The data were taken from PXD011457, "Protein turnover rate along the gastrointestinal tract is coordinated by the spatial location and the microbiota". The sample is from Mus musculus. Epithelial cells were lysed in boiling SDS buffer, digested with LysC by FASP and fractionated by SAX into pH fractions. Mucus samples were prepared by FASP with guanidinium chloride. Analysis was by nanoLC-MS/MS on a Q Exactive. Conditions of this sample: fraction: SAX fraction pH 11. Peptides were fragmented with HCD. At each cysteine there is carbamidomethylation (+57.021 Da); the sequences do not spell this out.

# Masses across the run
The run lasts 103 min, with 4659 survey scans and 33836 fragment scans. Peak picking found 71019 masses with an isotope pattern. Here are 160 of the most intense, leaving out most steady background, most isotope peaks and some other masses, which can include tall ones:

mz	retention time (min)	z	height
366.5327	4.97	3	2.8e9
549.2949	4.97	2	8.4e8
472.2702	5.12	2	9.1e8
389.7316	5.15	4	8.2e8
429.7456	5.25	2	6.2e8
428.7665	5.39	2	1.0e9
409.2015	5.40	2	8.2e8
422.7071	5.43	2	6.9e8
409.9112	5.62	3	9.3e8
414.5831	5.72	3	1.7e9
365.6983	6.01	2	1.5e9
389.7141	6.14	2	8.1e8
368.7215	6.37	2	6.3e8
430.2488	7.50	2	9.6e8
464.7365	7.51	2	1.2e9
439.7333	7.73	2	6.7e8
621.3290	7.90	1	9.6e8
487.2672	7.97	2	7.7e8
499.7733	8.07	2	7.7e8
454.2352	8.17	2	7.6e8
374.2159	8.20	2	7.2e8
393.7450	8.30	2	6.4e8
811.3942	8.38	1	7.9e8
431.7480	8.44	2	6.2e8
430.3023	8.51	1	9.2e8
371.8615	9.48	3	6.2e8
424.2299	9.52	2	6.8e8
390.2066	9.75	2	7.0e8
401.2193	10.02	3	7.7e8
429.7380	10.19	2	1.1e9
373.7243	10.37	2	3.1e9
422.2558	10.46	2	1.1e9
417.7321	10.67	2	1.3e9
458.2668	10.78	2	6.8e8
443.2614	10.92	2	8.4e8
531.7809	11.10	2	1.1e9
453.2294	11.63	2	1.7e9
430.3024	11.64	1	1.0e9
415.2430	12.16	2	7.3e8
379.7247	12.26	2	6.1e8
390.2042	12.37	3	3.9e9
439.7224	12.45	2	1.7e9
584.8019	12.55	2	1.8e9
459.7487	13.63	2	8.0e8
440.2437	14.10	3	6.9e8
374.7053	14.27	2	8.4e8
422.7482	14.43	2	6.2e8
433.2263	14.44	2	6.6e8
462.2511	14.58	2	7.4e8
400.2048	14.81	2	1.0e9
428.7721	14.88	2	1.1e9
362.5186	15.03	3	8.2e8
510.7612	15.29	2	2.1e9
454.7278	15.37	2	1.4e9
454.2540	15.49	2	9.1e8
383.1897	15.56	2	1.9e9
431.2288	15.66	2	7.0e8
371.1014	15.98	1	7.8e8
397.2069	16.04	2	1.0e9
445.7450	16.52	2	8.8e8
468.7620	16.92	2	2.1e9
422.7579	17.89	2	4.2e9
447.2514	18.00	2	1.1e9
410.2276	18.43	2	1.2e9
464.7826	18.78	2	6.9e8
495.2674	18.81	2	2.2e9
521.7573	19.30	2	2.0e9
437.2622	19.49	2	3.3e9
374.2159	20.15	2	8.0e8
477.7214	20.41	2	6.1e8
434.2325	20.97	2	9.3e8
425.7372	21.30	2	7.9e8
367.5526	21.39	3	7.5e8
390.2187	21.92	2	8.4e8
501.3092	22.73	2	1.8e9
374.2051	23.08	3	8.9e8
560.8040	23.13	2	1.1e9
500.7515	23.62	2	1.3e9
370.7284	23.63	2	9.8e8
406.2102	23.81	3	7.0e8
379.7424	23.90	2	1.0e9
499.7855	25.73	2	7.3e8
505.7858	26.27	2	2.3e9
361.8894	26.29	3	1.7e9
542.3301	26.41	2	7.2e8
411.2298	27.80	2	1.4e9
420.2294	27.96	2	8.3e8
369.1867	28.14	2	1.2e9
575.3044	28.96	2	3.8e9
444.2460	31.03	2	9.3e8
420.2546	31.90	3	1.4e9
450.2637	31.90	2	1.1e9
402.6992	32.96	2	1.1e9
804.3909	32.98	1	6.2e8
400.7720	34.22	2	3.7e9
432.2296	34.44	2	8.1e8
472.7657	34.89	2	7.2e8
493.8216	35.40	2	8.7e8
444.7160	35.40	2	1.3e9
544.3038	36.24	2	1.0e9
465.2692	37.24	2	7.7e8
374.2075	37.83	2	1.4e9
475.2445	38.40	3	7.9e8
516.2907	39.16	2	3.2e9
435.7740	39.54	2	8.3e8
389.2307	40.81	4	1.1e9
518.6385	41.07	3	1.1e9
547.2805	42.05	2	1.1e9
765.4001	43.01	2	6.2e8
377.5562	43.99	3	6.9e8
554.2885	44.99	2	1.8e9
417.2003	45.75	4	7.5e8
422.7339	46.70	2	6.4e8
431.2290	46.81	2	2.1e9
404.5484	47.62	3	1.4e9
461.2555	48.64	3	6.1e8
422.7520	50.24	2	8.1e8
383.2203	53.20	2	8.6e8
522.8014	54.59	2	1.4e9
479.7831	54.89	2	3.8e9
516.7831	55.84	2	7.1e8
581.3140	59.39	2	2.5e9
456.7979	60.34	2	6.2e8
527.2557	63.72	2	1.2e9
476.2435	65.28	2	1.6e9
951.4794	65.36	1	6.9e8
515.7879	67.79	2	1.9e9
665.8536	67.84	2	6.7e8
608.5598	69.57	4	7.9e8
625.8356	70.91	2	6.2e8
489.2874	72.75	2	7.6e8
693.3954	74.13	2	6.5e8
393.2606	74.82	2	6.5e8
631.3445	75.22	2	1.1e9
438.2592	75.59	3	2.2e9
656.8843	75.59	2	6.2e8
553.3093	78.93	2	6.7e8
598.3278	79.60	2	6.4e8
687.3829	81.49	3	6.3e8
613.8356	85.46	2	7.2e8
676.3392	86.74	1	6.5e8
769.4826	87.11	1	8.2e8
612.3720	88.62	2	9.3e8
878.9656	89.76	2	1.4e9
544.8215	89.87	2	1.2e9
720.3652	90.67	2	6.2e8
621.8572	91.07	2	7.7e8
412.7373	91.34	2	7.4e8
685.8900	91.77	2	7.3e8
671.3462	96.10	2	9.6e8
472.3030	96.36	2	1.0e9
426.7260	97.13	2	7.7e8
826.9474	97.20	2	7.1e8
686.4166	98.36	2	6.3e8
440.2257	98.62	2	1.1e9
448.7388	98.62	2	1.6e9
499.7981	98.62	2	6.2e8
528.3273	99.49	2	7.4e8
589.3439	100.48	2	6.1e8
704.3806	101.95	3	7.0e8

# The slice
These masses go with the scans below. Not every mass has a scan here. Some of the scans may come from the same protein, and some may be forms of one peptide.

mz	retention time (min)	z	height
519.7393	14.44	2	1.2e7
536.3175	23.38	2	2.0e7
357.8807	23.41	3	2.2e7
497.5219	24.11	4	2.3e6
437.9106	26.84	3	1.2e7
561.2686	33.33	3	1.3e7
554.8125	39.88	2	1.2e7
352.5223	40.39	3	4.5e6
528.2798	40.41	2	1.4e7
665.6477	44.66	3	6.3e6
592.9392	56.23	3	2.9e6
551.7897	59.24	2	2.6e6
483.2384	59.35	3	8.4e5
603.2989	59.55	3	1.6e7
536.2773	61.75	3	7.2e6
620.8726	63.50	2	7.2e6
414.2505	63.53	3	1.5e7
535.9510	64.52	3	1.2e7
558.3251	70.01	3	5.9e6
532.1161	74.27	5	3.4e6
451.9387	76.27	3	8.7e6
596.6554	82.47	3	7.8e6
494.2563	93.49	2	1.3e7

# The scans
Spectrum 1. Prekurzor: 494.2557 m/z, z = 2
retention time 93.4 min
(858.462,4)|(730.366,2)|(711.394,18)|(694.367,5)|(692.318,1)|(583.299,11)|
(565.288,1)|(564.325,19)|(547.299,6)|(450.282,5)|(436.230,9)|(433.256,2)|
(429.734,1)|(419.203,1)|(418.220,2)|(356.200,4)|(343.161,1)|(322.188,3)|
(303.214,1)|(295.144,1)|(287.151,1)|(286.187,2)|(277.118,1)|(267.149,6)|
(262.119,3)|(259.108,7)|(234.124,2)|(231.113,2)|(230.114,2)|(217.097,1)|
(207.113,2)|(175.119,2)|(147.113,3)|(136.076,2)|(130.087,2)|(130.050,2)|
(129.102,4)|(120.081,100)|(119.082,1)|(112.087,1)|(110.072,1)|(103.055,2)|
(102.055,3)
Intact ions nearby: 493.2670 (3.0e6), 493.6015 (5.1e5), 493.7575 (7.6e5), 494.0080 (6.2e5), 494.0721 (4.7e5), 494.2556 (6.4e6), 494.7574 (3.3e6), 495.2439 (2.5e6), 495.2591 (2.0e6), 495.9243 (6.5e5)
Top hit: [+42.0106]-SFFNFRK (prob. 0.99)
Source protein: STE20-like serine/threonine-protein kinase (Slk, O54988)
Labelled peaks:
| m/z | ion |
|---|---|
| 102.06 | a1 |
| 112.09 | imm. R-NH3 |
| 120.08 | imm. F |
| 129.10 | y1-H2O |
| 130.05 | b1 |
| 130.09 | y1-NH3 |
| 147.11 | y1 |
| 234.12 | int FN-CO |
| 259.11 | b2-H2O |
| 262.12 | int FN |
| 267.15 | int FF-CO |
| 277.12 | b2 |
| 286.19 | y2-NH3 |
| 295.14 | int FF |
| 303.21 | y2 |
| 356.20 | y5²⁺ |
| 418.22 | int NFR |
| 429.73 | y6²⁺ |
| 433.26 | y3-NH3 |
| 450.28 | y3 |
| 547.30 | y4-NH3 |
| 564.33 | y4 |
| 565.29 | int FNFR |
| 694.37 | y5-NH3 |
| 711.39 | y5 |
| 858.46 | y6 |

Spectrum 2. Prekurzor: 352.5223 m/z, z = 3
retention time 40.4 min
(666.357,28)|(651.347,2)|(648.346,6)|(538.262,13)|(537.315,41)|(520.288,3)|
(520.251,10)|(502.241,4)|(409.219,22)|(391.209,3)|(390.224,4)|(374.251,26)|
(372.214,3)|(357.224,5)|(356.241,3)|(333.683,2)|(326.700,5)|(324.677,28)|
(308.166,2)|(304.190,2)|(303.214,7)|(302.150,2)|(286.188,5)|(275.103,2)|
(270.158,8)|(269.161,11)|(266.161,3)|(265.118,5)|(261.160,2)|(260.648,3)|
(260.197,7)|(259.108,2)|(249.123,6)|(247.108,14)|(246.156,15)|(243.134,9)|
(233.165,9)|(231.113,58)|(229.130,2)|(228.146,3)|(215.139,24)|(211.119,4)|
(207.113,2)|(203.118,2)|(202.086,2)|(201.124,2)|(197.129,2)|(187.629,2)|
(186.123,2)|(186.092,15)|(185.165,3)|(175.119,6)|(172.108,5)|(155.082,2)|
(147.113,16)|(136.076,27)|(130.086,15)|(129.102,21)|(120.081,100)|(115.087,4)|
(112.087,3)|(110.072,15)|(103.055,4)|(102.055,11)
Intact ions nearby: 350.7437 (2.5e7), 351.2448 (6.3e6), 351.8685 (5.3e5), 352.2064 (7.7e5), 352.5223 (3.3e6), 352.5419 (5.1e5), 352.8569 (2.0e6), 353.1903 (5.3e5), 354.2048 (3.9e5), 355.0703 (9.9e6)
Top hit: EFLEYARK (prob. 0.99)
Source protein: Large ribosomal subunit protein mL45 (Mrpl45, Q9D0Q7)
Labelled peaks:
| m/z | ion |
|---|---|
| 102.06 | a1 |
| 112.09 | imm. R-NH3 |
| 120.08 | imm. F |
| 129.10 | y1-H2O |
| 130.09 | y1-NH3 |
| 136.08 | imm. Y |
| 147.11 | y1 |
| 187.63 | y3²⁺ |
| 215.14 | int LE-CO |
| 228.15 | int AR |
| 233.17 | int FL-CO |
| 243.13 | int LE |
| 249.12 | a2 |
| 259.11 | b2-H2O |
| 260.65 | y4-NH3²⁺ |
| 261.16 | int FL |
| 269.16 | y4²⁺ |
| 286.19 | y2-NH3 |
| 303.21 | y2 |
| 324.68 | y5-H2O²⁺ |
| 333.68 | y5²⁺ |
| 356.24 | y3-H2O |
| 357.22 | y3-NH3 |
| 374.25 | y3 |
| 390.22 | y6²⁺ |
| 391.21 | int YAR |
| 520.25 | int EYAR |
| 520.29 | y4-NH3 |
| 537.32 | y4 |
| 648.35 | y5-H2O |
| 666.36 | y5 |

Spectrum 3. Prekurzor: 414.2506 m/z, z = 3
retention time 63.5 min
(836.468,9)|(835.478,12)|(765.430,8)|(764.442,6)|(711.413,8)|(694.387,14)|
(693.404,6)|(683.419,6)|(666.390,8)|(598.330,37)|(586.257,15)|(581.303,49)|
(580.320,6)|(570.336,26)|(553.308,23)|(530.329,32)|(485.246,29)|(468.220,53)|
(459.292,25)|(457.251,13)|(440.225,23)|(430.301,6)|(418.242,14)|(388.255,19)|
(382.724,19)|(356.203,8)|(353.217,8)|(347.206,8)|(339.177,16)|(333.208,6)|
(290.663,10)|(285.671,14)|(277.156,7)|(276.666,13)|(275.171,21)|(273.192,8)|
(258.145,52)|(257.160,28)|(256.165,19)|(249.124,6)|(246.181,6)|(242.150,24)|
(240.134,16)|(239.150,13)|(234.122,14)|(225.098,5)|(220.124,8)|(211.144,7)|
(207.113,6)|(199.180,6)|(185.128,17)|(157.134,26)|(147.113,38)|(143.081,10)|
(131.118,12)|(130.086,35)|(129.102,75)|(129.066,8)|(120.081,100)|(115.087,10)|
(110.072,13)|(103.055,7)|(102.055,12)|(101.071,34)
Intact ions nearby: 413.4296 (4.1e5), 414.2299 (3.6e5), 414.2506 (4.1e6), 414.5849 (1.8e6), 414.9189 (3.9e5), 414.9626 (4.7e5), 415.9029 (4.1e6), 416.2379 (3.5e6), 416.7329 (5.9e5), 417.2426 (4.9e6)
Top hit: QARELLAALQK (prob. 0.99)
Source protein: Calcium homeostasis endoplasmic reticulum protein (Cherp, Q8CGZ0)
Labelled peaks:
| m/z | ion |
|---|---|
| 101.07 | a1 |
| 102.06 | imm. E |
| 115.09 | int AA-CO |
| 129.10 | y1-H2O |
| 130.09 | y1-NH3 |
| 143.08 | int AA |
| 147.11 | y1 |
| 157.13 | int LA-CO |
| 185.13 | int LA |
| 234.12 | b4-H2O²⁺ |
| 242.15 | int LQ |
| 256.17 | int LAA |
| 257.16 | y2-H2O |
| 258.15 | y2-NH3 |
| 275.17 | y2 |
| 290.66 | b5-H2O²⁺ |
| 339.18 | b3-NH3 |
| 347.21 | b6-H2O²⁺ |
| 356.20 | b3 |
| 382.72 | b7-H2O²⁺ |
| 388.26 | y3 |
| 418.24 | b8-H2O²⁺ |
| 457.25 | a4 |
| 459.29 | y4 |
| 468.22 | b4-NH3 |
| 485.25 | b4 |
| 530.33 | y5 |
| 570.34 | a5 |
| 580.32 | b5-H2O |
| 581.30 | b5-NH3 |
| 598.33 | b5 |
| 683.42 | a6 |
| 693.40 | b6-H2O |
| 694.39 | b6-NH3 |
| 711.41 | b6 |
| 764.44 | b7-H2O |
| 765.43 | b7-NH3 |
| 835.48 | b8-H2O |
| 836.47 | b8-NH3 |

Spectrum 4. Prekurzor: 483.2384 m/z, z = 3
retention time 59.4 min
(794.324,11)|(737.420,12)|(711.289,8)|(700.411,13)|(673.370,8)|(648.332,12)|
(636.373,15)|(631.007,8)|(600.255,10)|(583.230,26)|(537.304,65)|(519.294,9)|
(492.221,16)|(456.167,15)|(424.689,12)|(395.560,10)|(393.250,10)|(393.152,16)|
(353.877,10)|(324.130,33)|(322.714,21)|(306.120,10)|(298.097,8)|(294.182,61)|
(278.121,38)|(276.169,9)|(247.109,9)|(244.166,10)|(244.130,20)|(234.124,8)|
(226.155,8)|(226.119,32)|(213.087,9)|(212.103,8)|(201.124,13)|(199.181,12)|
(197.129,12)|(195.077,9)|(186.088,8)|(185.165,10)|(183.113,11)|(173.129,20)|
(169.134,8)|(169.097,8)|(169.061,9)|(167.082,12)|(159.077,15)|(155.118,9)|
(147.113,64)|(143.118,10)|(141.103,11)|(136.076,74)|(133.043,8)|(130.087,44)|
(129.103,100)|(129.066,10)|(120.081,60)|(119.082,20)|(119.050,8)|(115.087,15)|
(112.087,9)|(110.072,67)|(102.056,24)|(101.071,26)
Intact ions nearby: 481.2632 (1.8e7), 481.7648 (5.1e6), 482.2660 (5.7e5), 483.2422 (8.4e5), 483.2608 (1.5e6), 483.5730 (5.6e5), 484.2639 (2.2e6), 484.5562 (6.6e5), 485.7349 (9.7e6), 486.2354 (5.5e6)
Top hit: DAHCVQTVGSVFK (prob. 0.99)
Source protein: HEAT repeat-containing protein 1 (Heatr1, G3X9B1)
Labelled peaks:
| m/z | ion |
|---|---|
| 101.07 | imm. Q |
| 110.07 | imm. H |
| 120.08 | imm. F |
| 129.10 | y1-H2O |
| 130.09 | y1-NH3 |
| 133.04 | imm. C(cam) |
| 147.11 | y1 |
| 159.08 | a2 |
| 169.06 | b2-H2O |
| 173.13 | int TV-CO |
| 183.11 | int TV-H2O |
| 197.13 | y3²⁺ |
| 201.12 | int TV |
| 226.12 | int VGS-H2O |
| 244.13 | int VGS |
| 276.17 | y2-H2O |
| 294.18 | y2 |
| 298.10 | int HC |
| 306.12 | b3-H2O |
| 324.13 | b3 |
| 393.25 | y3 |
| 519.29 | y5-H2O |
| 537.30 | y5 |
| 583.23 | b5 |
| 636.37 | y6 |
| 711.29 | b6 |
| 737.42 | y7 |
| 794.32 | b7-H2O |

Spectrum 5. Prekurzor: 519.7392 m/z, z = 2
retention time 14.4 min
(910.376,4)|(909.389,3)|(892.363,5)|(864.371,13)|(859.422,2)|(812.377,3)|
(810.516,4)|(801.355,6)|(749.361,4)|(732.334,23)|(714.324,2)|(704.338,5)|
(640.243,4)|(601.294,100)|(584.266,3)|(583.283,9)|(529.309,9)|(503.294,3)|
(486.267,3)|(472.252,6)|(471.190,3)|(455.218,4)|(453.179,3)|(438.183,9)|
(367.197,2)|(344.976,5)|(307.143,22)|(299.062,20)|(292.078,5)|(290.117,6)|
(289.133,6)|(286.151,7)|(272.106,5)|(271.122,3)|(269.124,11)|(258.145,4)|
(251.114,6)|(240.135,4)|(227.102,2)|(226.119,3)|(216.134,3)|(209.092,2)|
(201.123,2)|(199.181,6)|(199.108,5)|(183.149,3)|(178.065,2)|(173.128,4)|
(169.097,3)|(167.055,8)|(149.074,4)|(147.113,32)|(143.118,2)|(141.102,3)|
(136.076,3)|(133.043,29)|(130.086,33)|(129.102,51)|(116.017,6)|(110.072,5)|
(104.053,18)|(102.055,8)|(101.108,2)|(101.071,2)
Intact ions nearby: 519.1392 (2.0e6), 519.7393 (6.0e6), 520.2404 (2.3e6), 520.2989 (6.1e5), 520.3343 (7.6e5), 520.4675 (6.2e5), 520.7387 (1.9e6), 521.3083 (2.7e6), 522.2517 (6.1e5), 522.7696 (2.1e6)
Top hit: ERISDMCK (prob. 0.99)
Source protein: DNA replication licensing factor MCM2 (Mcm2, P97310)
Labelled peaks:
| m/z | ion |
|---|---|
| 101.11 | imm. K |
| 102.06 | a1 |
| 104.05 | imm. M |
| 129.10 | y1-H2O |
| 130.09 | y1-NH3 |
| 133.04 | imm. C(cam) |
| 147.11 | y1 |
| 173.13 | int IS-CO |
| 201.12 | int IS |
| 269.12 | b2-NH3 |
| 286.15 | b2 |
| 289.13 | y2-H2O |
| 290.12 | y2-NH3 |
| 292.08 | int MC |
| 307.14 | y2 |
| 438.18 | y3 |
| 455.22 | y7²⁺ |
| 472.25 | int RISD |
| 486.27 | b4 |
| 583.28 | b5-H2O |
| 584.27 | b5-NH3 |
| 601.29 | b5 |
| 640.24 | y5 |
| 704.34 | a6 |
| 714.32 | b6-H2O |
| 732.33 | b6 |
| 864.37 | a7 |
| 892.36 | b7 |

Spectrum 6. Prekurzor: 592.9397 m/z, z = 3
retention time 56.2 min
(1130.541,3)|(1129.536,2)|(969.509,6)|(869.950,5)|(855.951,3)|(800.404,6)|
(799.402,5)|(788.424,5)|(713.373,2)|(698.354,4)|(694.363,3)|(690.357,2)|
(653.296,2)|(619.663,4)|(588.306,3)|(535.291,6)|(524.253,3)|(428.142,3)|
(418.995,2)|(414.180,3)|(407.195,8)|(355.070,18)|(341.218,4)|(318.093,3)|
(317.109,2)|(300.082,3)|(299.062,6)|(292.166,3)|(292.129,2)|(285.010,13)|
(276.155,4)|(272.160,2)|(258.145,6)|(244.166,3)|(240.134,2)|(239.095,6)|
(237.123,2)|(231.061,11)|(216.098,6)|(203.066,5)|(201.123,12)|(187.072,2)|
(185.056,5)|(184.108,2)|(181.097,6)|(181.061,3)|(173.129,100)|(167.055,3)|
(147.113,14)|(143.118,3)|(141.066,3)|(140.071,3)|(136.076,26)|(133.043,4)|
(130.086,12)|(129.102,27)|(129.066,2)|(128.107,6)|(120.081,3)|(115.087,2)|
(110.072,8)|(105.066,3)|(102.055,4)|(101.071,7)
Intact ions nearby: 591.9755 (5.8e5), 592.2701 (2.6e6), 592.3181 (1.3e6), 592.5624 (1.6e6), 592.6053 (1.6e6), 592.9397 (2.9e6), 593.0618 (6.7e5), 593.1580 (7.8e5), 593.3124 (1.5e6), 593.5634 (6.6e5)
Top hit: SLDDSQCGITYKMEK selected as M+2 (prob. 0.99)
Source protein: TBC1 domain family member 13 (Tbc1d13, Q8R3D1)
Labelled peaks:
| m/z | ion |
|---|---|
| 101.07 | imm. Q |
| 102.06 | imm. E |
| 129.10 | y1-H2O |
| 130.09 | y1-NH3 |
| 133.04 | imm. C(cam) |
| 136.08 | imm. Y |
| 147.11 | y1 |
| 173.13 | a2 |
| 185.06 | int DS-H2O |
| 201.12 | b2 |
| 203.07 | int DS |
| 216.10 | int SQ |
| 231.06 | int DD |
| 258.15 | y2-H2O |
| 272.16 | int GIT |
| 276.16 | y2 |
| 292.17 | int YK |
| 300.08 | int DDS-H2O |
| 318.09 | int DDS |
| 407.20 | y3 |
| 524.25 | int TYKM |
| 535.29 | y4 |
| 698.35 | y5 |
| 799.40 | y6 |
| 800.40 | y6 iso1 |
| 969.51 | y8 |
| 1129.54 | y9 |
| 1130.54 | y9 iso1 |

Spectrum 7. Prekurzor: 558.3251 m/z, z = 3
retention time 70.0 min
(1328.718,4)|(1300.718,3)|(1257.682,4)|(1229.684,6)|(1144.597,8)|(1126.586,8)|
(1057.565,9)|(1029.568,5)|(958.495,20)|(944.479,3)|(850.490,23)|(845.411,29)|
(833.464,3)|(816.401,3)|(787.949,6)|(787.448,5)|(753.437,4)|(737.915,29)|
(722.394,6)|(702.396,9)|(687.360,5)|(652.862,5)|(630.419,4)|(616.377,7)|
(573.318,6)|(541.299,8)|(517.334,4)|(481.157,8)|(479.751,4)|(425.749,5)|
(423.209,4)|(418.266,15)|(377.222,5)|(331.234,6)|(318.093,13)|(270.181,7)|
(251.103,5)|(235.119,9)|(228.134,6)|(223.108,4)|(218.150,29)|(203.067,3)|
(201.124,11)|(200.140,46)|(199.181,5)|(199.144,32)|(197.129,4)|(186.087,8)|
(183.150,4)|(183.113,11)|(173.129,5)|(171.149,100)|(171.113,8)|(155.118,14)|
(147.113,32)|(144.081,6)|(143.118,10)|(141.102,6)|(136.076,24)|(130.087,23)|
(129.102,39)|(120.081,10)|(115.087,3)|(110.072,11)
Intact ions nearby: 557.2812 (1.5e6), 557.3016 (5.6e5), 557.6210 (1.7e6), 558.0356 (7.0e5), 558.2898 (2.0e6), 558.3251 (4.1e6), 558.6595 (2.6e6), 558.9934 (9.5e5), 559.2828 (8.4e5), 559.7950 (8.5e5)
Top hit: VVAVTRTNSDLVSLAK (prob. 0.99)
Source protein: Carbonyl reductase [NADPH] 2 (Cbr2, P08074)
Labelled peaks:
| m/z | ion |
|---|---|
| 129.10 | y1-H2O |
| 130.09 | y1-NH3 |
| 143.12 | int VA-CO |
| 147.11 | y1 |
| 171.11 | int VA |
| 171.15 | a2 |
| 199.14 | b2 |
| 200.14 | y2-H2O |
| 201.12 | y2-NH3 |
| 203.07 | int SD |
| 218.15 | y2 |
| 270.18 | b3 |
| 331.23 | y3 |
| 418.27 | y4 |
| 517.33 | y5 |
| 630.42 | y6 |
| 652.86 | y12²⁺ |
| 702.40 | y13²⁺ |
| 737.92 | y14²⁺ |
| 787.45 | y15²⁺ |
| 787.95 | y15²⁺ iso1 |

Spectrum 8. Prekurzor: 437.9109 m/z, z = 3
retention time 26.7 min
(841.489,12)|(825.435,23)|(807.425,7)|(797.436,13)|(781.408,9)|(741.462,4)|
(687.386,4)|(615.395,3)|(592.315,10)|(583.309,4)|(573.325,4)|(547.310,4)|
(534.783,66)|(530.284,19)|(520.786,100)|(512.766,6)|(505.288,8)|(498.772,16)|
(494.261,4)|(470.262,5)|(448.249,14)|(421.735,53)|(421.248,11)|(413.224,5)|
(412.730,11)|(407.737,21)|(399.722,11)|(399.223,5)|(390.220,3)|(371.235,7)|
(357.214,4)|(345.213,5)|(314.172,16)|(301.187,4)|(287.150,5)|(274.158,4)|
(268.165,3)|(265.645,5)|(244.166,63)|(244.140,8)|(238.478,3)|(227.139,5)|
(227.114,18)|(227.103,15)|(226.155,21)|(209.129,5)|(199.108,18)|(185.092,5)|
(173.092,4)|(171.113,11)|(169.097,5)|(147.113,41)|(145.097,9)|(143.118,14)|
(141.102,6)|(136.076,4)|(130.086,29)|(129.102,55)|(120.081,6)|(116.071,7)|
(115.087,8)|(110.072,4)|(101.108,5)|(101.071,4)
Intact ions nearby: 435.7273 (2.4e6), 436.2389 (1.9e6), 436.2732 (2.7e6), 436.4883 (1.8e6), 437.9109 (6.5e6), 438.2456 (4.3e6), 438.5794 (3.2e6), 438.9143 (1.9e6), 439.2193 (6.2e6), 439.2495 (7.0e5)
Top hit: SRFRPPTPEPK (prob. 0.99)
Source protein: Large ribosomal subunit protein mL45 (Mrpl45, Q9D0Q7)
Labelled peaks:
| m/z | ion |
|---|---|
| 101.11 | imm. K |
| 120.08 | imm. F |
| 129.10 | y1-H2O |
| 130.09 | y1-NH3 |
| 147.11 | y1 |
| 171.11 | int PT-CO |
| 199.11 | int PT |
| 226.16 | y2-H2O |
| 227.10 | int PE |
| 227.11 | b2-NH3 |
| 227.14 | y2-NH3 |
| 244.14 | b2 |
| 244.17 | y2 |
| 265.65 | b4-NH3²⁺ |
| 274.16 | b4²⁺ |
| 314.17 | b5-NH3²⁺ |
| 412.73 | b7-H2O²⁺ |
| 413.22 | b7-NH3²⁺ |
| 421.74 | b7²⁺ |
| 470.26 | y4 |
| 530.28 | b4-NH3 |
| 534.78 | b9²⁺ |
| 547.31 | b4 |
| 583.31 | b10²⁺ |
| 825.44 | b7-NH3 |

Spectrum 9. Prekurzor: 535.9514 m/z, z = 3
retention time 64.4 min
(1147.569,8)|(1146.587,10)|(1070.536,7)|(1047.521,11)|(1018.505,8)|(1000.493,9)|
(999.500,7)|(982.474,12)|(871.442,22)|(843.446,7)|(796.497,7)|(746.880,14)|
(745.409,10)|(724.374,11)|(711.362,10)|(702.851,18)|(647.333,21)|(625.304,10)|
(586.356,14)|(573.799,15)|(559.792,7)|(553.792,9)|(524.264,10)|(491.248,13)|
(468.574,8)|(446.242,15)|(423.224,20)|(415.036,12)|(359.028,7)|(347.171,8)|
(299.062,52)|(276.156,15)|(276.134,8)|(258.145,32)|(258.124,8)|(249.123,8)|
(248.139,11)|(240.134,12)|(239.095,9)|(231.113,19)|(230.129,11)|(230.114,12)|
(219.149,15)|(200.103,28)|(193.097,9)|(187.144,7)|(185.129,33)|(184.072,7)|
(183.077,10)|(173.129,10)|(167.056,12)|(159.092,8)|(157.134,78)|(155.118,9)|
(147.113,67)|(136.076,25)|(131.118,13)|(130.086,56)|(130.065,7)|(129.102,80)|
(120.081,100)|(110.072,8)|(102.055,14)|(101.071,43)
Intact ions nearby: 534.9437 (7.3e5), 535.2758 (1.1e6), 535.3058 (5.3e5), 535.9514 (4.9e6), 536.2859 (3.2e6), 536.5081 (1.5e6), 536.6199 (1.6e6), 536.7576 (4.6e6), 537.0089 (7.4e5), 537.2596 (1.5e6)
Top hit: LAQFVARNGPEFEK (prob. 0.99)
Source protein: Calcium homeostasis endoplasmic reticulum protein (Cherp, Q8CGZ0)
Labelled peaks:
| m/z | ion |
|---|---|
| 101.07 | imm. Q |
| 102.06 | imm. E |
| 120.08 | imm. F |
| 129.10 | y1-H2O |
| 130.09 | y1-NH3 |
| 147.11 | y1 |
| 157.13 | a2 |
| 185.13 | b2 |
| 200.10 | int AQ |
| 248.14 | int QF-CO |
| 258.15 | y2-H2O |
| 276.13 | int QF |
| 276.16 | y2 |
| 347.17 | int AQF |
| 423.22 | y3 |
| 446.24 | int AQFV |
| 524.26 | y9²⁺ |
| 573.80 | y10²⁺ |
| 647.33 | y11²⁺ |
| 702.85 | y12-NH3²⁺ |
| 711.36 | y12²⁺ |
| 746.88 | y13²⁺ |
| 1047.52 | y9 |
| 1146.59 | y10 |

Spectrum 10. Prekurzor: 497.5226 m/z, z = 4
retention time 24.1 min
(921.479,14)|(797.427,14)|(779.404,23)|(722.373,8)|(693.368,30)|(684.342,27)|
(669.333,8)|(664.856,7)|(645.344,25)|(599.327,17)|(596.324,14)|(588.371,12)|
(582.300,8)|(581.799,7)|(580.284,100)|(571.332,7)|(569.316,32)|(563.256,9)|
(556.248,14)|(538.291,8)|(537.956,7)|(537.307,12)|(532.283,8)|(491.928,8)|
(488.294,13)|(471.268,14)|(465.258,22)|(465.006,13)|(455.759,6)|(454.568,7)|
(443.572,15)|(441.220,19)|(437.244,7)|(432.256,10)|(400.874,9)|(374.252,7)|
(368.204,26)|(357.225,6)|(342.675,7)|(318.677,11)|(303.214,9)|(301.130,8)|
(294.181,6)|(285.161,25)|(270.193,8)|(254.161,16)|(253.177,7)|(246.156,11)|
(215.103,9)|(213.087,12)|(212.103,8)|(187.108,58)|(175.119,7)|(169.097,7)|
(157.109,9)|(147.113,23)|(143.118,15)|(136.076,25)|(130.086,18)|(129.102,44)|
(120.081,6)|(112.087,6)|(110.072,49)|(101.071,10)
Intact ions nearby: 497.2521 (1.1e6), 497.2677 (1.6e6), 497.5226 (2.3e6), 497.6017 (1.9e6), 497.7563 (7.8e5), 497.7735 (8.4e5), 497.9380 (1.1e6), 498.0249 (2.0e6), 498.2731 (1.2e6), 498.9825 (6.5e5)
Top hit: RISNQVTDSSRERPITK (prob. 0.90)
Source protein: Disheveled-associated activator of morphogenesis 1 (Daam1, Q8BPM0)
Labelled peaks:
| m/z | ion |
|---|---|
| 101.07 | imm. Q |
| 112.09 | imm. R-NH3 |
| 129.10 | y1-H2O |
| 130.09 | y1-NH3 |
| 147.11 | y1 |
| 270.19 | b2 |
| 357.23 | b3 |
| 471.27 | b4 |
| 537.31 | y9²⁺ |
| 571.33 | a5 |
| 582.30 | b5-NH3 |
| 599.33 | b5 |
| 645.34 | y11²⁺ |
Further peaks fit a co-eluting peptide: RPNPDILDHERK [z=3] - b2 254.16, y2 303.21, b3 368.20, y3 432.26, b4 465.26, y4 569.32, b5 580.28, y5 684.34, b6 693.37, y6 797.43, b8 921.48

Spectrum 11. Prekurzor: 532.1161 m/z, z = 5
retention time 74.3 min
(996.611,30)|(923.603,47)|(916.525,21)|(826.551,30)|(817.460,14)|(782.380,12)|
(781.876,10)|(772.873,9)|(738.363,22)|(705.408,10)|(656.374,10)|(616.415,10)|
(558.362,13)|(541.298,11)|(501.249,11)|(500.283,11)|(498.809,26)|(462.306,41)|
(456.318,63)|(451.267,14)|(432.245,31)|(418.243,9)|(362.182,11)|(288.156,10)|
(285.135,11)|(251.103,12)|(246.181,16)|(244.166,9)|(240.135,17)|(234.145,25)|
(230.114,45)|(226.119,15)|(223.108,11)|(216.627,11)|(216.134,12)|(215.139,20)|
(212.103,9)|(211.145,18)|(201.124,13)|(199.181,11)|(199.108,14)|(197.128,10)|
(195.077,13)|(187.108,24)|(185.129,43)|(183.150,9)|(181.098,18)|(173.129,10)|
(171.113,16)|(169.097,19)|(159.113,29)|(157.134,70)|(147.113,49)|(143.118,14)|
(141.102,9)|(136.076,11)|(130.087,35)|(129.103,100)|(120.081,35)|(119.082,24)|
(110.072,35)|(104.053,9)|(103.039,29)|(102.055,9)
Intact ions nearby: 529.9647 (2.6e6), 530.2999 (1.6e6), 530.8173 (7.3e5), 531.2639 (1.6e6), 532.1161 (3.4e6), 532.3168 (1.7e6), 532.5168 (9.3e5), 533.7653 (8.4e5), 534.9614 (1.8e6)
Top hit: TQKPPQKPAPTVVSVTPTVKDPLVK selected as M+1 (prob. 0.60)
Source protein: Integrator complex subunit 12 (Ints12, Q9D168), if the peptide is right
Labelled peaks:
| m/z | ion |
|---|---|
| 129.10 | y1-H2O |
| 130.09 | y1-NH3 |
| 147.11 | y1 |
| 212.10 | b2-H2O |
| 230.11 | b2 |
| 246.18 | y2 |
| 456.32 | y4 |
| 498.81 | y9²⁺ |
| 996.61 | y9 |

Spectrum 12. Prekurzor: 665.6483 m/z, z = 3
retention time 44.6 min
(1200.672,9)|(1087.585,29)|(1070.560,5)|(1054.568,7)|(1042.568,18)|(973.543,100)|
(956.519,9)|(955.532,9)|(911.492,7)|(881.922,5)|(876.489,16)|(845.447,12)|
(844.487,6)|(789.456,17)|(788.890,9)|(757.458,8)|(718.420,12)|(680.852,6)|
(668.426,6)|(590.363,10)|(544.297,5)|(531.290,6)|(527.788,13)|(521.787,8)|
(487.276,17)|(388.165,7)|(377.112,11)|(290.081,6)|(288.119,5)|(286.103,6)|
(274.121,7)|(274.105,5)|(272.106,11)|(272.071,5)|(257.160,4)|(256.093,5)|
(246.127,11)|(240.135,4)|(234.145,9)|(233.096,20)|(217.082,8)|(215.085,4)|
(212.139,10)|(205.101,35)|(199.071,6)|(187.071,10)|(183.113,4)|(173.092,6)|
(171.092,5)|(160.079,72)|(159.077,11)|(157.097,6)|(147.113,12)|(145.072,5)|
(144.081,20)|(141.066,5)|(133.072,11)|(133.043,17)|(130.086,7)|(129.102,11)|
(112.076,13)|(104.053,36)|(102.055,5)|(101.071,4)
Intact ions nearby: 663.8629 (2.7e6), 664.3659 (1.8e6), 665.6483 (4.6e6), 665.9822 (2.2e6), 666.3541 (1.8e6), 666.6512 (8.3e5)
Top hit: MTGESECLNPSAQSRISK (prob. 0.99)
Source protein: STE20-like serine/threonine-protein kinase (Slk, O54988)
Labelled peaks:
| m/z | ion |
|---|---|
| 101.07 | imm. Q |
| 102.06 | imm. E |
| 104.05 | imm. M |
| 129.10 | y1-H2O |
| 130.09 | y1-NH3 |
| 133.04 | imm. C(cam) |
| 141.07 | int TG-H2O |
| 147.11 | y1 |
| 159.08 | int TG |
| 187.07 | int GE |
| 199.07 | int ES-H2O |
| 205.10 | a2 |
| 215.09 | b2-H2O |
| 217.08 | int ES |
| 233.10 | b2 |
| 234.15 | y2 |
| 246.13 | int CL-CO |
| 256.09 | int GES-H2O |
| 272.07 | int EC-H2O |
| 272.11 | b3-H2O |
| 274.11 | int GES |
| 274.12 | int CL |
| 288.12 | int TGE |
| 290.08 | int EC |
| 377.11 | int SEC |
| 388.17 | int CLN |
| 487.28 | y9²⁺ |
| 544.30 | y10²⁺ |
| 590.36 | y5 |
| 680.85 | y12²⁺ |
| 718.42 | y6 |
| 788.89 | y14²⁺ |
| 789.46 | y7 |
| 876.49 | y8 |
| 881.92 | y16²⁺ |
| 955.53 | y9-H2O |
| 956.52 | y9-NH3 |
| 973.54 | y9 |
| 1070.56 | y10-NH3 |
| 1087.59 | y10 |
| 1200.67 | y11 |

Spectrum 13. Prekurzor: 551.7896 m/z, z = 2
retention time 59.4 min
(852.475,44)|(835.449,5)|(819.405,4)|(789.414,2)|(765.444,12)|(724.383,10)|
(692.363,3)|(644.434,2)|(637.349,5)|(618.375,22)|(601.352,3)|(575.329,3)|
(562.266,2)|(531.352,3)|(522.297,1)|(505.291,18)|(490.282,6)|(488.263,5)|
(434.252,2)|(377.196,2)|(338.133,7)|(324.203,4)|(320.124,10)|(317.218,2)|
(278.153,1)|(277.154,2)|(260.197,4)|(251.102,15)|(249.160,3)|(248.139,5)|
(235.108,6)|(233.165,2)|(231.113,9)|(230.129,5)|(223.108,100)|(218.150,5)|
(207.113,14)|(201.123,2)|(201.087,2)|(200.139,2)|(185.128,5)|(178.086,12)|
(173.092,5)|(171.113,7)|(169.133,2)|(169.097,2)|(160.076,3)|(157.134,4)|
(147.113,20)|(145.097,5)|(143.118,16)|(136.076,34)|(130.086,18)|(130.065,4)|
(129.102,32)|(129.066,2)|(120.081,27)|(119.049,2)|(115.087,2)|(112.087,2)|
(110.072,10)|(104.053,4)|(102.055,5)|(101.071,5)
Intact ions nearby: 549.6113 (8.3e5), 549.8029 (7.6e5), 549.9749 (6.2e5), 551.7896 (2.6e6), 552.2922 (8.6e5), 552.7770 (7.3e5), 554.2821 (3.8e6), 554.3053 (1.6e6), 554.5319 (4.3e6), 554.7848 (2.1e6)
Top hit: SYSFIARMK (prob. 0.99)
Source protein: Calcium homeostasis endoplasmic reticulum protein (Cherp, Q8CGZ0)
Labelled peaks:
| m/z | ion |
|---|---|
| 104.05 | imm. M |
| 112.09 | imm. R-NH3 |
| 120.08 | imm. F |
| 129.10 | y1-H2O |
| 130.09 | y1-NH3 |
| 136.08 | imm. Y |
| 147.11 | y1 |
| 157.13 | int IA-CO |
| 185.13 | int IA |
| 207.11 | int SF-CO |
| 223.11 | a2 |
| 235.11 | int SF |
| 251.10 | b2 |
| 278.15 | y2 |
| 320.12 | b3-H2O |
| 338.13 | b3 |
| 434.25 | y3 |
| 488.26 | y4-NH3 |
| 505.29 | y4 |
| 601.35 | y5-NH3 |
| 618.38 | y5 |
| 765.44 | y6 |
| 835.45 | y7-NH3 |
| 852.48 | y7 |

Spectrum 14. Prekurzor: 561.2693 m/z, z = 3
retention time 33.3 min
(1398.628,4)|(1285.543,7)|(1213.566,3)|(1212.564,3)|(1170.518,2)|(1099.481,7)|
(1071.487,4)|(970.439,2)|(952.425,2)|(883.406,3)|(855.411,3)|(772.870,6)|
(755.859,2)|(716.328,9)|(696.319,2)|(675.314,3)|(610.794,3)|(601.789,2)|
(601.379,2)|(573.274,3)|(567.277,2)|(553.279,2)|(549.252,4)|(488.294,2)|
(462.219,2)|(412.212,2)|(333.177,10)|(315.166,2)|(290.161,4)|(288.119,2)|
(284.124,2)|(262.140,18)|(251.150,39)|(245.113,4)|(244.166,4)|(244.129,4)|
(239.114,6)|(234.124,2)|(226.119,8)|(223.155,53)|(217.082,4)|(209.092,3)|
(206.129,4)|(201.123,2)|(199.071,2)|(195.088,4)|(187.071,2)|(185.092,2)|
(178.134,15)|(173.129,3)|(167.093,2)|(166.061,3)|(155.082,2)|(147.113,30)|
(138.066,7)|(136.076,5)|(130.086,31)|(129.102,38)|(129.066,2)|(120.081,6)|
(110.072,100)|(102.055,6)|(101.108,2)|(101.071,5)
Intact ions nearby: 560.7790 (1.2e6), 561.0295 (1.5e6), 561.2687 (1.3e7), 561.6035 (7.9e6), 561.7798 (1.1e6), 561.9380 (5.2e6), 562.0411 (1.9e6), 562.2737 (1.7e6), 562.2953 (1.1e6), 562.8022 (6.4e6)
Top hit: HLSSQNRYFSEADK (prob. 0.99)
Source protein: Inosine-5'-monophosphate dehydrogenase 2 (Impdh2, P24547)
Labelled peaks:
| m/z | ion |
|---|---|
| 101.07 | imm. Q |
| 101.11 | imm. K |
| 102.06 | imm. E |
| 110.07 | imm. H |
| 120.08 | imm. F |
| 129.10 | y1-H2O |
| 130.09 | y1-NH3 |
| 136.08 | imm. Y |
| 147.11 | y1 |
| 167.09 | y3²⁺ |
| 173.13 | int LS-CO |
| 187.07 | int AD |
| 199.07 | int SE-H2O |
| 201.12 | int LS |
| 217.08 | int SE |
| 223.16 | a2 |
| 244.13 | y2-H2O |
| 245.11 | y2-NH3 |
| 251.15 | b2 |
| 262.14 | y2 |
| 288.12 | int SEA |
| 315.17 | y3-H2O |
| 333.18 | y3 |
| 412.21 | b7²⁺ |
| 462.22 | y4 |
| 549.25 | y5 |
| 567.28 | b9²⁺ |
| 601.79 | b10-H2O²⁺ |
| 610.79 | b10²⁺ |
| 675.31 | b11²⁺ |
| 696.32 | y6 |
| 716.33 | y12²⁺ |
| 772.87 | y13²⁺ |

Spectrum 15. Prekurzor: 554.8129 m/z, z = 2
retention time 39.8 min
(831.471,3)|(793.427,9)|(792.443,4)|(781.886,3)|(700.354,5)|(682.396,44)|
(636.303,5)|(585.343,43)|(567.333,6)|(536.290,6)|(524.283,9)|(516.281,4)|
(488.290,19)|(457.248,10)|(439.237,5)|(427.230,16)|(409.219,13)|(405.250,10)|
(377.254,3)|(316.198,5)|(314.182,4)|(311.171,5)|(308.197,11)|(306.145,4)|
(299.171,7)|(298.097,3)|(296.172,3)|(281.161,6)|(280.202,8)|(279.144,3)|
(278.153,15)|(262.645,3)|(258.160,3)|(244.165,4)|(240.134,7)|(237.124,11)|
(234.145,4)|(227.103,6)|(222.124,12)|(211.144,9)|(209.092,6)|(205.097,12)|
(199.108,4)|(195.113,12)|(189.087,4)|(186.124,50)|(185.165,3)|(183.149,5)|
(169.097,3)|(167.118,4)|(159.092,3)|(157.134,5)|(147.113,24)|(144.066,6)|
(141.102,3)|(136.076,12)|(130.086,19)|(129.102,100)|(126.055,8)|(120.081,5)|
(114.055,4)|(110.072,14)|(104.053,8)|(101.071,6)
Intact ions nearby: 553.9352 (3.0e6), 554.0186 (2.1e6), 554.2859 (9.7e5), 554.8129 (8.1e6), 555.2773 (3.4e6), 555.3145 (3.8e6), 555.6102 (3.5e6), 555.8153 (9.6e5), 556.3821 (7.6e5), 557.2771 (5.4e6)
Top hit: [+42.0106]-AGKQPPPLMK (prob. 0.99)
Source protein: Tumor protein p53-inducible protein 11 (Trp53i11, Q4QQM4)
Labelled peaks:
| m/z | ion |
|---|---|
| 101.07 | imm. Q |
| 104.05 | imm. M |
| 114.06 | b1 |
| 129.10 | y1-H2O |
| 130.09 | y1-NH3 |
| 147.11 | y1 |
| 262.65 | b5²⁺ |
| 278.15 | y2 |
| 281.16 | b3-H2O |
| 299.17 | b3 |
| 308.20 | int PPL |
| 311.17 | b6²⁺ |
| 314.18 | int GKQ |
| 405.25 | int PPPL |
| 409.22 | b4-H2O |
| 427.23 | b4 |
| 439.24 | int PPLM |
| 488.29 | y4 |
| 524.28 | b5 |
| 536.29 | int PPPLM |
| 585.34 | y5 |
| 682.40 | y6 |
| 793.43 | y7-NH3 |
| 831.47 | b8 |

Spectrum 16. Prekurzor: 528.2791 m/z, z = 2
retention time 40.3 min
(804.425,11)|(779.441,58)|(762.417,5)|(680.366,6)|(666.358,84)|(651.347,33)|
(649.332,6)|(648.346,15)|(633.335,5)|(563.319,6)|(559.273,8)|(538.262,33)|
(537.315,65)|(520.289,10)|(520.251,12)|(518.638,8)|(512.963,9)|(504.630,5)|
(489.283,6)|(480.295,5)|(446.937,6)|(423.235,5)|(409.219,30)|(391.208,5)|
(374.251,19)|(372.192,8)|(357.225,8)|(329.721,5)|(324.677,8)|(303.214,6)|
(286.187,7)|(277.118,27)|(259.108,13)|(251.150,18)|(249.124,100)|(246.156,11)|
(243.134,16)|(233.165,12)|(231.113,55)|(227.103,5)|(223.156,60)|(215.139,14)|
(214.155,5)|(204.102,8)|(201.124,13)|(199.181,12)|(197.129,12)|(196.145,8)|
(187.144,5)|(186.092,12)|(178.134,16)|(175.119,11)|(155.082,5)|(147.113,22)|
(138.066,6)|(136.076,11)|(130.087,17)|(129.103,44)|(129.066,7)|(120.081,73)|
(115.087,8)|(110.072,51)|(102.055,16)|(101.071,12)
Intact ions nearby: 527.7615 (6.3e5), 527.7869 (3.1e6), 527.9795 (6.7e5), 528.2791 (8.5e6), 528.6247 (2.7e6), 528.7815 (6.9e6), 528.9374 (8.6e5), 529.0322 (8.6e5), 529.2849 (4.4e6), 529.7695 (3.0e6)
Same neutral mass as scan 2, in a different charge state and at about the same time. The peaks in common include scan 2's y1, y2, y3, y4 and y5.
Top hit: EFLEYARK (prob. 0.99)
Source protein: Large ribosomal subunit protein mL45 (Mrpl45, Q9D0Q7)
Labelled peaks:
| m/z | ion |
|---|---|
| 102.06 | a1 |
| 120.08 | imm. F |
| 129.10 | y1-H2O |
| 130.09 | y1-NH3 |
| 136.08 | imm. Y |
| 147.11 | y1 |
| 215.14 | int LE-CO |
| 243.13 | int LE |
| 249.12 | a2 |
| 259.11 | b2-H2O |
| 277.12 | b2 |
| 286.19 | y2-NH3 |
| 303.21 | y2 |
| 324.68 | y5-H2O²⁺ |
| 357.23 | y3-NH3 |
| 372.19 | b3-H2O |
| 374.25 | y3 |
| 391.21 | int YAR |
| 520.25 | int EYAR |
| 520.29 | y4-NH3 |
| 537.32 | y4 |
| 648.35 | y5-H2O |
| 649.33 | y5-NH3 |
| 666.36 | y5 |
| 762.42 | y6-NH3 |
| 779.44 | y6 |

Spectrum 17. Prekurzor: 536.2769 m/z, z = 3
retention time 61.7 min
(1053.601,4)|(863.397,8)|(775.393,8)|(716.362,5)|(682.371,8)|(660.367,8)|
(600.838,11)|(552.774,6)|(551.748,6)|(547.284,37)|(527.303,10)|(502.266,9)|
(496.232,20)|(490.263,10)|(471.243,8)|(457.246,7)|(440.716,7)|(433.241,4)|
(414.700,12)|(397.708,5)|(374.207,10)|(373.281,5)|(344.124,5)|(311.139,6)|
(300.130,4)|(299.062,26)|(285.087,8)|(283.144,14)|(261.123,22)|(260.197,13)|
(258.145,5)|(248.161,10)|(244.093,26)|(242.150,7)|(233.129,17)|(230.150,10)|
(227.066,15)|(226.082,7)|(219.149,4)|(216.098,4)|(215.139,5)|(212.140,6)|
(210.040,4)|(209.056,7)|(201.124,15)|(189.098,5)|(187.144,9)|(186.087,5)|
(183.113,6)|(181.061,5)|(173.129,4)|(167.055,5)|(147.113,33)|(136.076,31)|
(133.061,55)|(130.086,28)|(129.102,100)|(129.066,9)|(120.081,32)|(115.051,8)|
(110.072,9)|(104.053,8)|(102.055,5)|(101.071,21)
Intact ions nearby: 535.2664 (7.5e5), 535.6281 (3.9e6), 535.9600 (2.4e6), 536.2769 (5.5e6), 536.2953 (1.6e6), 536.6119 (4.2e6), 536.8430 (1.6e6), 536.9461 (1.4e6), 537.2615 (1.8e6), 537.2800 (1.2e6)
Top hit: DQYFMQRHQLLK (prob. 0.99)
Source protein: STE20-like serine/threonine-protein kinase (Slk, O54988)
Labelled peaks:
| m/z | ion |
|---|---|
| 101.07 | imm. Q |
| 104.05 | imm. M |
| 110.07 | imm. H |
| 120.08 | imm. F |
| 129.10 | y1-H2O |
| 130.09 | y1-NH3 |
| 136.08 | imm. Y |
| 147.11 | y1 |
| 187.14 | y3²⁺ |
| 216.10 | a2 |
| 226.08 | b2-H2O |
| 227.07 | b2-NH3 |
| 244.09 | b2 |
| 260.20 | y2 |
| 373.28 | y3 |
| 527.30 | y8²⁺ |
| 600.84 | y9²⁺ |
| 682.37 | y10²⁺ |
| 1053.60 | y8 |
Further peaks fit a co-eluting peptide: TKPYIQVDIGGGQTK [z=3] - b2 230.15, y2 248.16, y4 433.24, b4 490.26, y6 547.28, y7 660.37, y8 775.39

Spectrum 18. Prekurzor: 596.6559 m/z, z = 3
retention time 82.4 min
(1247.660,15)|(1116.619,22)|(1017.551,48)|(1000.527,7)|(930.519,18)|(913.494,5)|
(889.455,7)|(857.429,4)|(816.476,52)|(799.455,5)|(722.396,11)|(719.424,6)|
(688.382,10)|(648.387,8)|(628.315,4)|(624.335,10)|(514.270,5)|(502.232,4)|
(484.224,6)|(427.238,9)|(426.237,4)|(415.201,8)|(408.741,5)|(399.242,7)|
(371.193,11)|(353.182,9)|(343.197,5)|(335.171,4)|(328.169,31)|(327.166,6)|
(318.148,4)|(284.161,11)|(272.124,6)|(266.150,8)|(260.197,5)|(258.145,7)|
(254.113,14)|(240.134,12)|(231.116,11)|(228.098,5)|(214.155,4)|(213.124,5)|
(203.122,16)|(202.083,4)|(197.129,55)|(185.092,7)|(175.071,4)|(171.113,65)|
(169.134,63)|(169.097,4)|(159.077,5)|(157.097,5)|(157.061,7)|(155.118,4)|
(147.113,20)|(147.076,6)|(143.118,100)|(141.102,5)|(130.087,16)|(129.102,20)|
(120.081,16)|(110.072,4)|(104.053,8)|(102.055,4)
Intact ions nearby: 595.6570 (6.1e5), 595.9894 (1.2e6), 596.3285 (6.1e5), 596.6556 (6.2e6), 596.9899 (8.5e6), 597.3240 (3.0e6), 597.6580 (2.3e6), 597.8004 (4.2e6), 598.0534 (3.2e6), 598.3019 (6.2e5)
Top hit: VASSPVMVSNPATRMLK (prob. 0.99)
Source protein: Host cell factor 1 (Hcfc1, Q61191)
Labelled peaks:
| m/z | ion |
|---|---|
| 104.05 | imm. M |
| 129.10 | y1-H2O |
| 130.09 | y1-NH3 |
| 141.10 | int PA-CO |
| 143.12 | a2 |
| 147.08 | int SS-CO |
| 147.11 | y1 |
| 157.06 | int SS-H2O |
| 157.10 | int SP-CO |
| 159.08 | int AS |
| 169.10 | int PA |
| 169.13 | int PV-CO |
| 171.11 | b2 |
| 175.07 | int SS |
| 185.09 | int SP |
| 197.13 | int PV |
| 202.08 | int SN |
| 203.12 | int VM-CO |
| 231.12 | int VM |
| 240.13 | b3-H2O |
| 254.11 | int SSP-H2O |
| 258.15 | b3 |
| 260.20 | y2 |
| 266.15 | int SPV-H2O |
| 272.12 | int SSP |
| 284.16 | int SPV |
| 318.15 | int MVS |
| 327.17 | b4-H2O |
| 328.17 | int PVM |
| 371.19 | int SSPV |
| 408.74 | y7²⁺ |
| 415.20 | int SPVM |
| 427.24 | int PVMV |
| 514.27 | int PVMVS |
| 624.34 | y11²⁺ |
| 628.32 | int PVMVSN |
| 648.39 | y5 |
| 719.42 | y6 |
| 722.40 | y13²⁺ |
| 799.46 | y7-NH3 |
| 816.48 | y7 |
| 913.49 | y8-NH3 |
| 930.52 | y8 |
| 1000.53 | y9-NH3 |
| 1017.55 | y9 |
| 1116.62 | y10 |
| 1247.66 | y11 |

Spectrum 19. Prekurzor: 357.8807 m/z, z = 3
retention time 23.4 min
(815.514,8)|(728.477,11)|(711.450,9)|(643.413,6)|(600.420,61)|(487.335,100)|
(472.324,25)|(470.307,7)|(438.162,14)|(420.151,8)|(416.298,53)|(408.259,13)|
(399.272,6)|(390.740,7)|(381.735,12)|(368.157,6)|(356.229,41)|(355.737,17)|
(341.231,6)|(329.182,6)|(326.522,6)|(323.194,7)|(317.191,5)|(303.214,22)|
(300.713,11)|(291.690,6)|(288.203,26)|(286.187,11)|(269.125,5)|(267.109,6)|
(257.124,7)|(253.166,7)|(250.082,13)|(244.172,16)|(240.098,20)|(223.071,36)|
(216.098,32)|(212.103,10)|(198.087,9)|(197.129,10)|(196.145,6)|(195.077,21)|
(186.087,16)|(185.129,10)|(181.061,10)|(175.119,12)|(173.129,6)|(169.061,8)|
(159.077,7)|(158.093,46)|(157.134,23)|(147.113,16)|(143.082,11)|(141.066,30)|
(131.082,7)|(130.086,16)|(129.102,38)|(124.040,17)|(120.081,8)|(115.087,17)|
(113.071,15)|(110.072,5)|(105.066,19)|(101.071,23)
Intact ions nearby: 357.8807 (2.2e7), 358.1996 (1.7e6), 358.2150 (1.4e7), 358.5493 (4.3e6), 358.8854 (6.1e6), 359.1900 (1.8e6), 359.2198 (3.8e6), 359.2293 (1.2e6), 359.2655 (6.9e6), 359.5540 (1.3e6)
Top hit: NAASQLAIRK (prob. 0.99)
Source protein: Large ribosomal subunit protein mL45 (Mrpl45, Q9D0Q7)
Labelled peaks:
| m/z | ion |
|---|---|
| 101.07 | imm. Q |
| 115.09 | int AA-CO |
| 129.10 | y1-H2O |
| 130.09 | y1-NH3 |
| 131.08 | int AS-CO |
| 141.07 | int AS-H2O |
| 143.08 | int AA |
| 147.11 | y1 |
| 157.13 | int LA-CO |
| 158.09 | a2 |
| 159.08 | int AS |
| 169.06 | b2-NH3 |
| 185.13 | int LA |
| 186.09 | b2 |
| 198.09 | int SQ-H2O |
| 216.10 | int SQ |
| 240.10 | b3-NH3 |
| 244.17 | y4²⁺ |
| 257.12 | b3 |
| 286.19 | y2-NH3 |
| 300.71 | y5²⁺ |
| 303.21 | y2 |
| 329.18 | int SQL |
| 341.23 | int AIR |
| 356.23 | y6-NH3²⁺ |
| 399.27 | y3-NH3 |
| 408.26 | y7²⁺ |
| 416.30 | y3 |
| 470.31 | y4-NH3 |
| 487.34 | y4 |
| 600.42 | y5 |
| 711.45 | y6-NH3 |
| 728.48 | y6 |
| 815.51 | y7 |

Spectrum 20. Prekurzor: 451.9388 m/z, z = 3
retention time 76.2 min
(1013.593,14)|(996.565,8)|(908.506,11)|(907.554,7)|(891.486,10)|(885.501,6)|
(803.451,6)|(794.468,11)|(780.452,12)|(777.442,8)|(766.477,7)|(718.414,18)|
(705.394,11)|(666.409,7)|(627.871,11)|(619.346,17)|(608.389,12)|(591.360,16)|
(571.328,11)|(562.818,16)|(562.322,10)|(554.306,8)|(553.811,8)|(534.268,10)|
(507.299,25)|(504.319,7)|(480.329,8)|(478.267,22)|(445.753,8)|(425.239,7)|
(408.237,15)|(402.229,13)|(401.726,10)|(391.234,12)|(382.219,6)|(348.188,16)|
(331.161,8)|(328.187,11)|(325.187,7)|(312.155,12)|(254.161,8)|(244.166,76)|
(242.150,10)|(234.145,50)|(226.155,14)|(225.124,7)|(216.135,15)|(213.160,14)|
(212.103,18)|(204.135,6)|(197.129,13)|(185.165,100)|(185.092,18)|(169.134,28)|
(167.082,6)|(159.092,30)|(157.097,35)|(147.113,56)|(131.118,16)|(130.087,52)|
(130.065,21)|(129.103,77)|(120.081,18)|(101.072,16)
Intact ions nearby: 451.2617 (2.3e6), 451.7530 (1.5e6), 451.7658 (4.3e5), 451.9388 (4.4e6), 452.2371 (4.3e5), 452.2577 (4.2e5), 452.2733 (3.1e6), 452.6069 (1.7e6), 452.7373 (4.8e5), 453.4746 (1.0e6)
Top hit: VIQPRILWNSK (prob. 0.98)
Source protein: Trimethyllysine dioxygenase, mitochondrial (Tmlhe, Q91ZE0)
Labelled peaks:
| m/z | ion |
|---|---|
| 101.07 | imm. Q |
| 129.10 | y1-H2O |
| 130.09 | y1-NH3 |
| 147.11 | y1 |
| 159.09 | imm. W |
| 185.17 | a2 |
| 213.16 | b2 |
| 216.14 | y2-H2O |
| 234.15 | y2 |
| 242.15 | int IQ |
| 254.16 | int PR |
| 331.16 | y3-NH3 |
| 348.19 | y3 |
| 382.22 | int QPR |
| 480.33 | int PRIL |
| 507.30 | y8²⁺ |
| 534.27 | y4 |
| 562.32 | y9-H2O²⁺ |
| 562.82 | y9-NH3²⁺ |
| 571.33 | y9²⁺ |
| 627.87 | y10²⁺ |
| 666.41 | int PRILW |
| 780.45 | int PRILWN |
| 996.57 | y8-NH3 |
| 1013.59 | y8 |
Further peaks fit a co-eluting peptide: SPVDLFPK [z=2] - b2 185.09, y2 244.17, y3 391.23, y4 504.32, y5 619.35, y6 718.41

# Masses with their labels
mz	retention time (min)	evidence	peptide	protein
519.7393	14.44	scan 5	ERISDMCK	Mcm2
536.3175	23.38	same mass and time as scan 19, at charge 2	NAASQLAIRK	Mrpl45
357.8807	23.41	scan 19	NAASQLAIRK	Mrpl45
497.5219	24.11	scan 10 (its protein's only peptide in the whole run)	RISNQVTDSSRERPITK	Daam1 (rests on one peptide)
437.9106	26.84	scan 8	SRFRPPTPEPK	Mrpl45
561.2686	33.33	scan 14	HLSSQNRYFSEADK	Impdh2
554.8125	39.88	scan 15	[+42.0106]-AGKQPPPLMK	Trp53i11
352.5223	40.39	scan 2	EFLEYARK	Mrpl45
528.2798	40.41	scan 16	EFLEYARK	Mrpl45
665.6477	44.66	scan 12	MTGESECLNPSAQSRISK	Slk
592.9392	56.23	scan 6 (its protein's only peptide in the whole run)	SLDDSQCGITYKMEK selected as M+2	Tbc1d13 (rests on one peptide)
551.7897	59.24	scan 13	SYSFIARMK	Cherp
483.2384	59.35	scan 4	DAHCVQTVGSVFK	Heatr1
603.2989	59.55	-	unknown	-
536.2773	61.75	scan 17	DQYFMQRHQLLK	Slk
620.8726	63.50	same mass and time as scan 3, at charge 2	QARELLAALQK	Cherp
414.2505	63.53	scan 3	QARELLAALQK	Cherp
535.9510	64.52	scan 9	LAQFVARNGPEFEK	Cherp
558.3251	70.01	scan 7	VVAVTRTNSDLVSLAK	Cbr2
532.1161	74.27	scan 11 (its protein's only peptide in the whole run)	TQKPPQKPAPTVVSVTPTVKDPLVK selected as M+1 (uncertain)	Ints12, if the peptide is right (rests on one peptide)
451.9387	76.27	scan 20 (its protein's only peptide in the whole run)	VIQPRILWNSK	Tmlhe (rests on one peptide)
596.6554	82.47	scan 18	VASSPVMVSNPATRMLK	Hcfc1
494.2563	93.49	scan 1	[+42.0106]-SFFNFRK	Slk

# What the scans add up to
- Scans 1, 12 and 17: 3 peptides of STE20-like serine/threonine-protein kinase (Slk, O54988). These scans cover residues 2-8, 1027-1038 and 1204-1221 of its 1233 residues.
- Scans 2, 8, 16 and 19: 3 peptides of Large ribosomal subunit protein mL45 (Mrpl45, Q9D0Q7). These scans cover residues 39-49, 55-62 and 115-124 of its 306 residues.
- Scans 3, 9 and 13: 3 peptides of Calcium homeostasis endoplasmic reticulum protein (Cherp, Q8CGZ0). These scans cover residues 19-32, 229-239 and 911-919 of its 936 residues.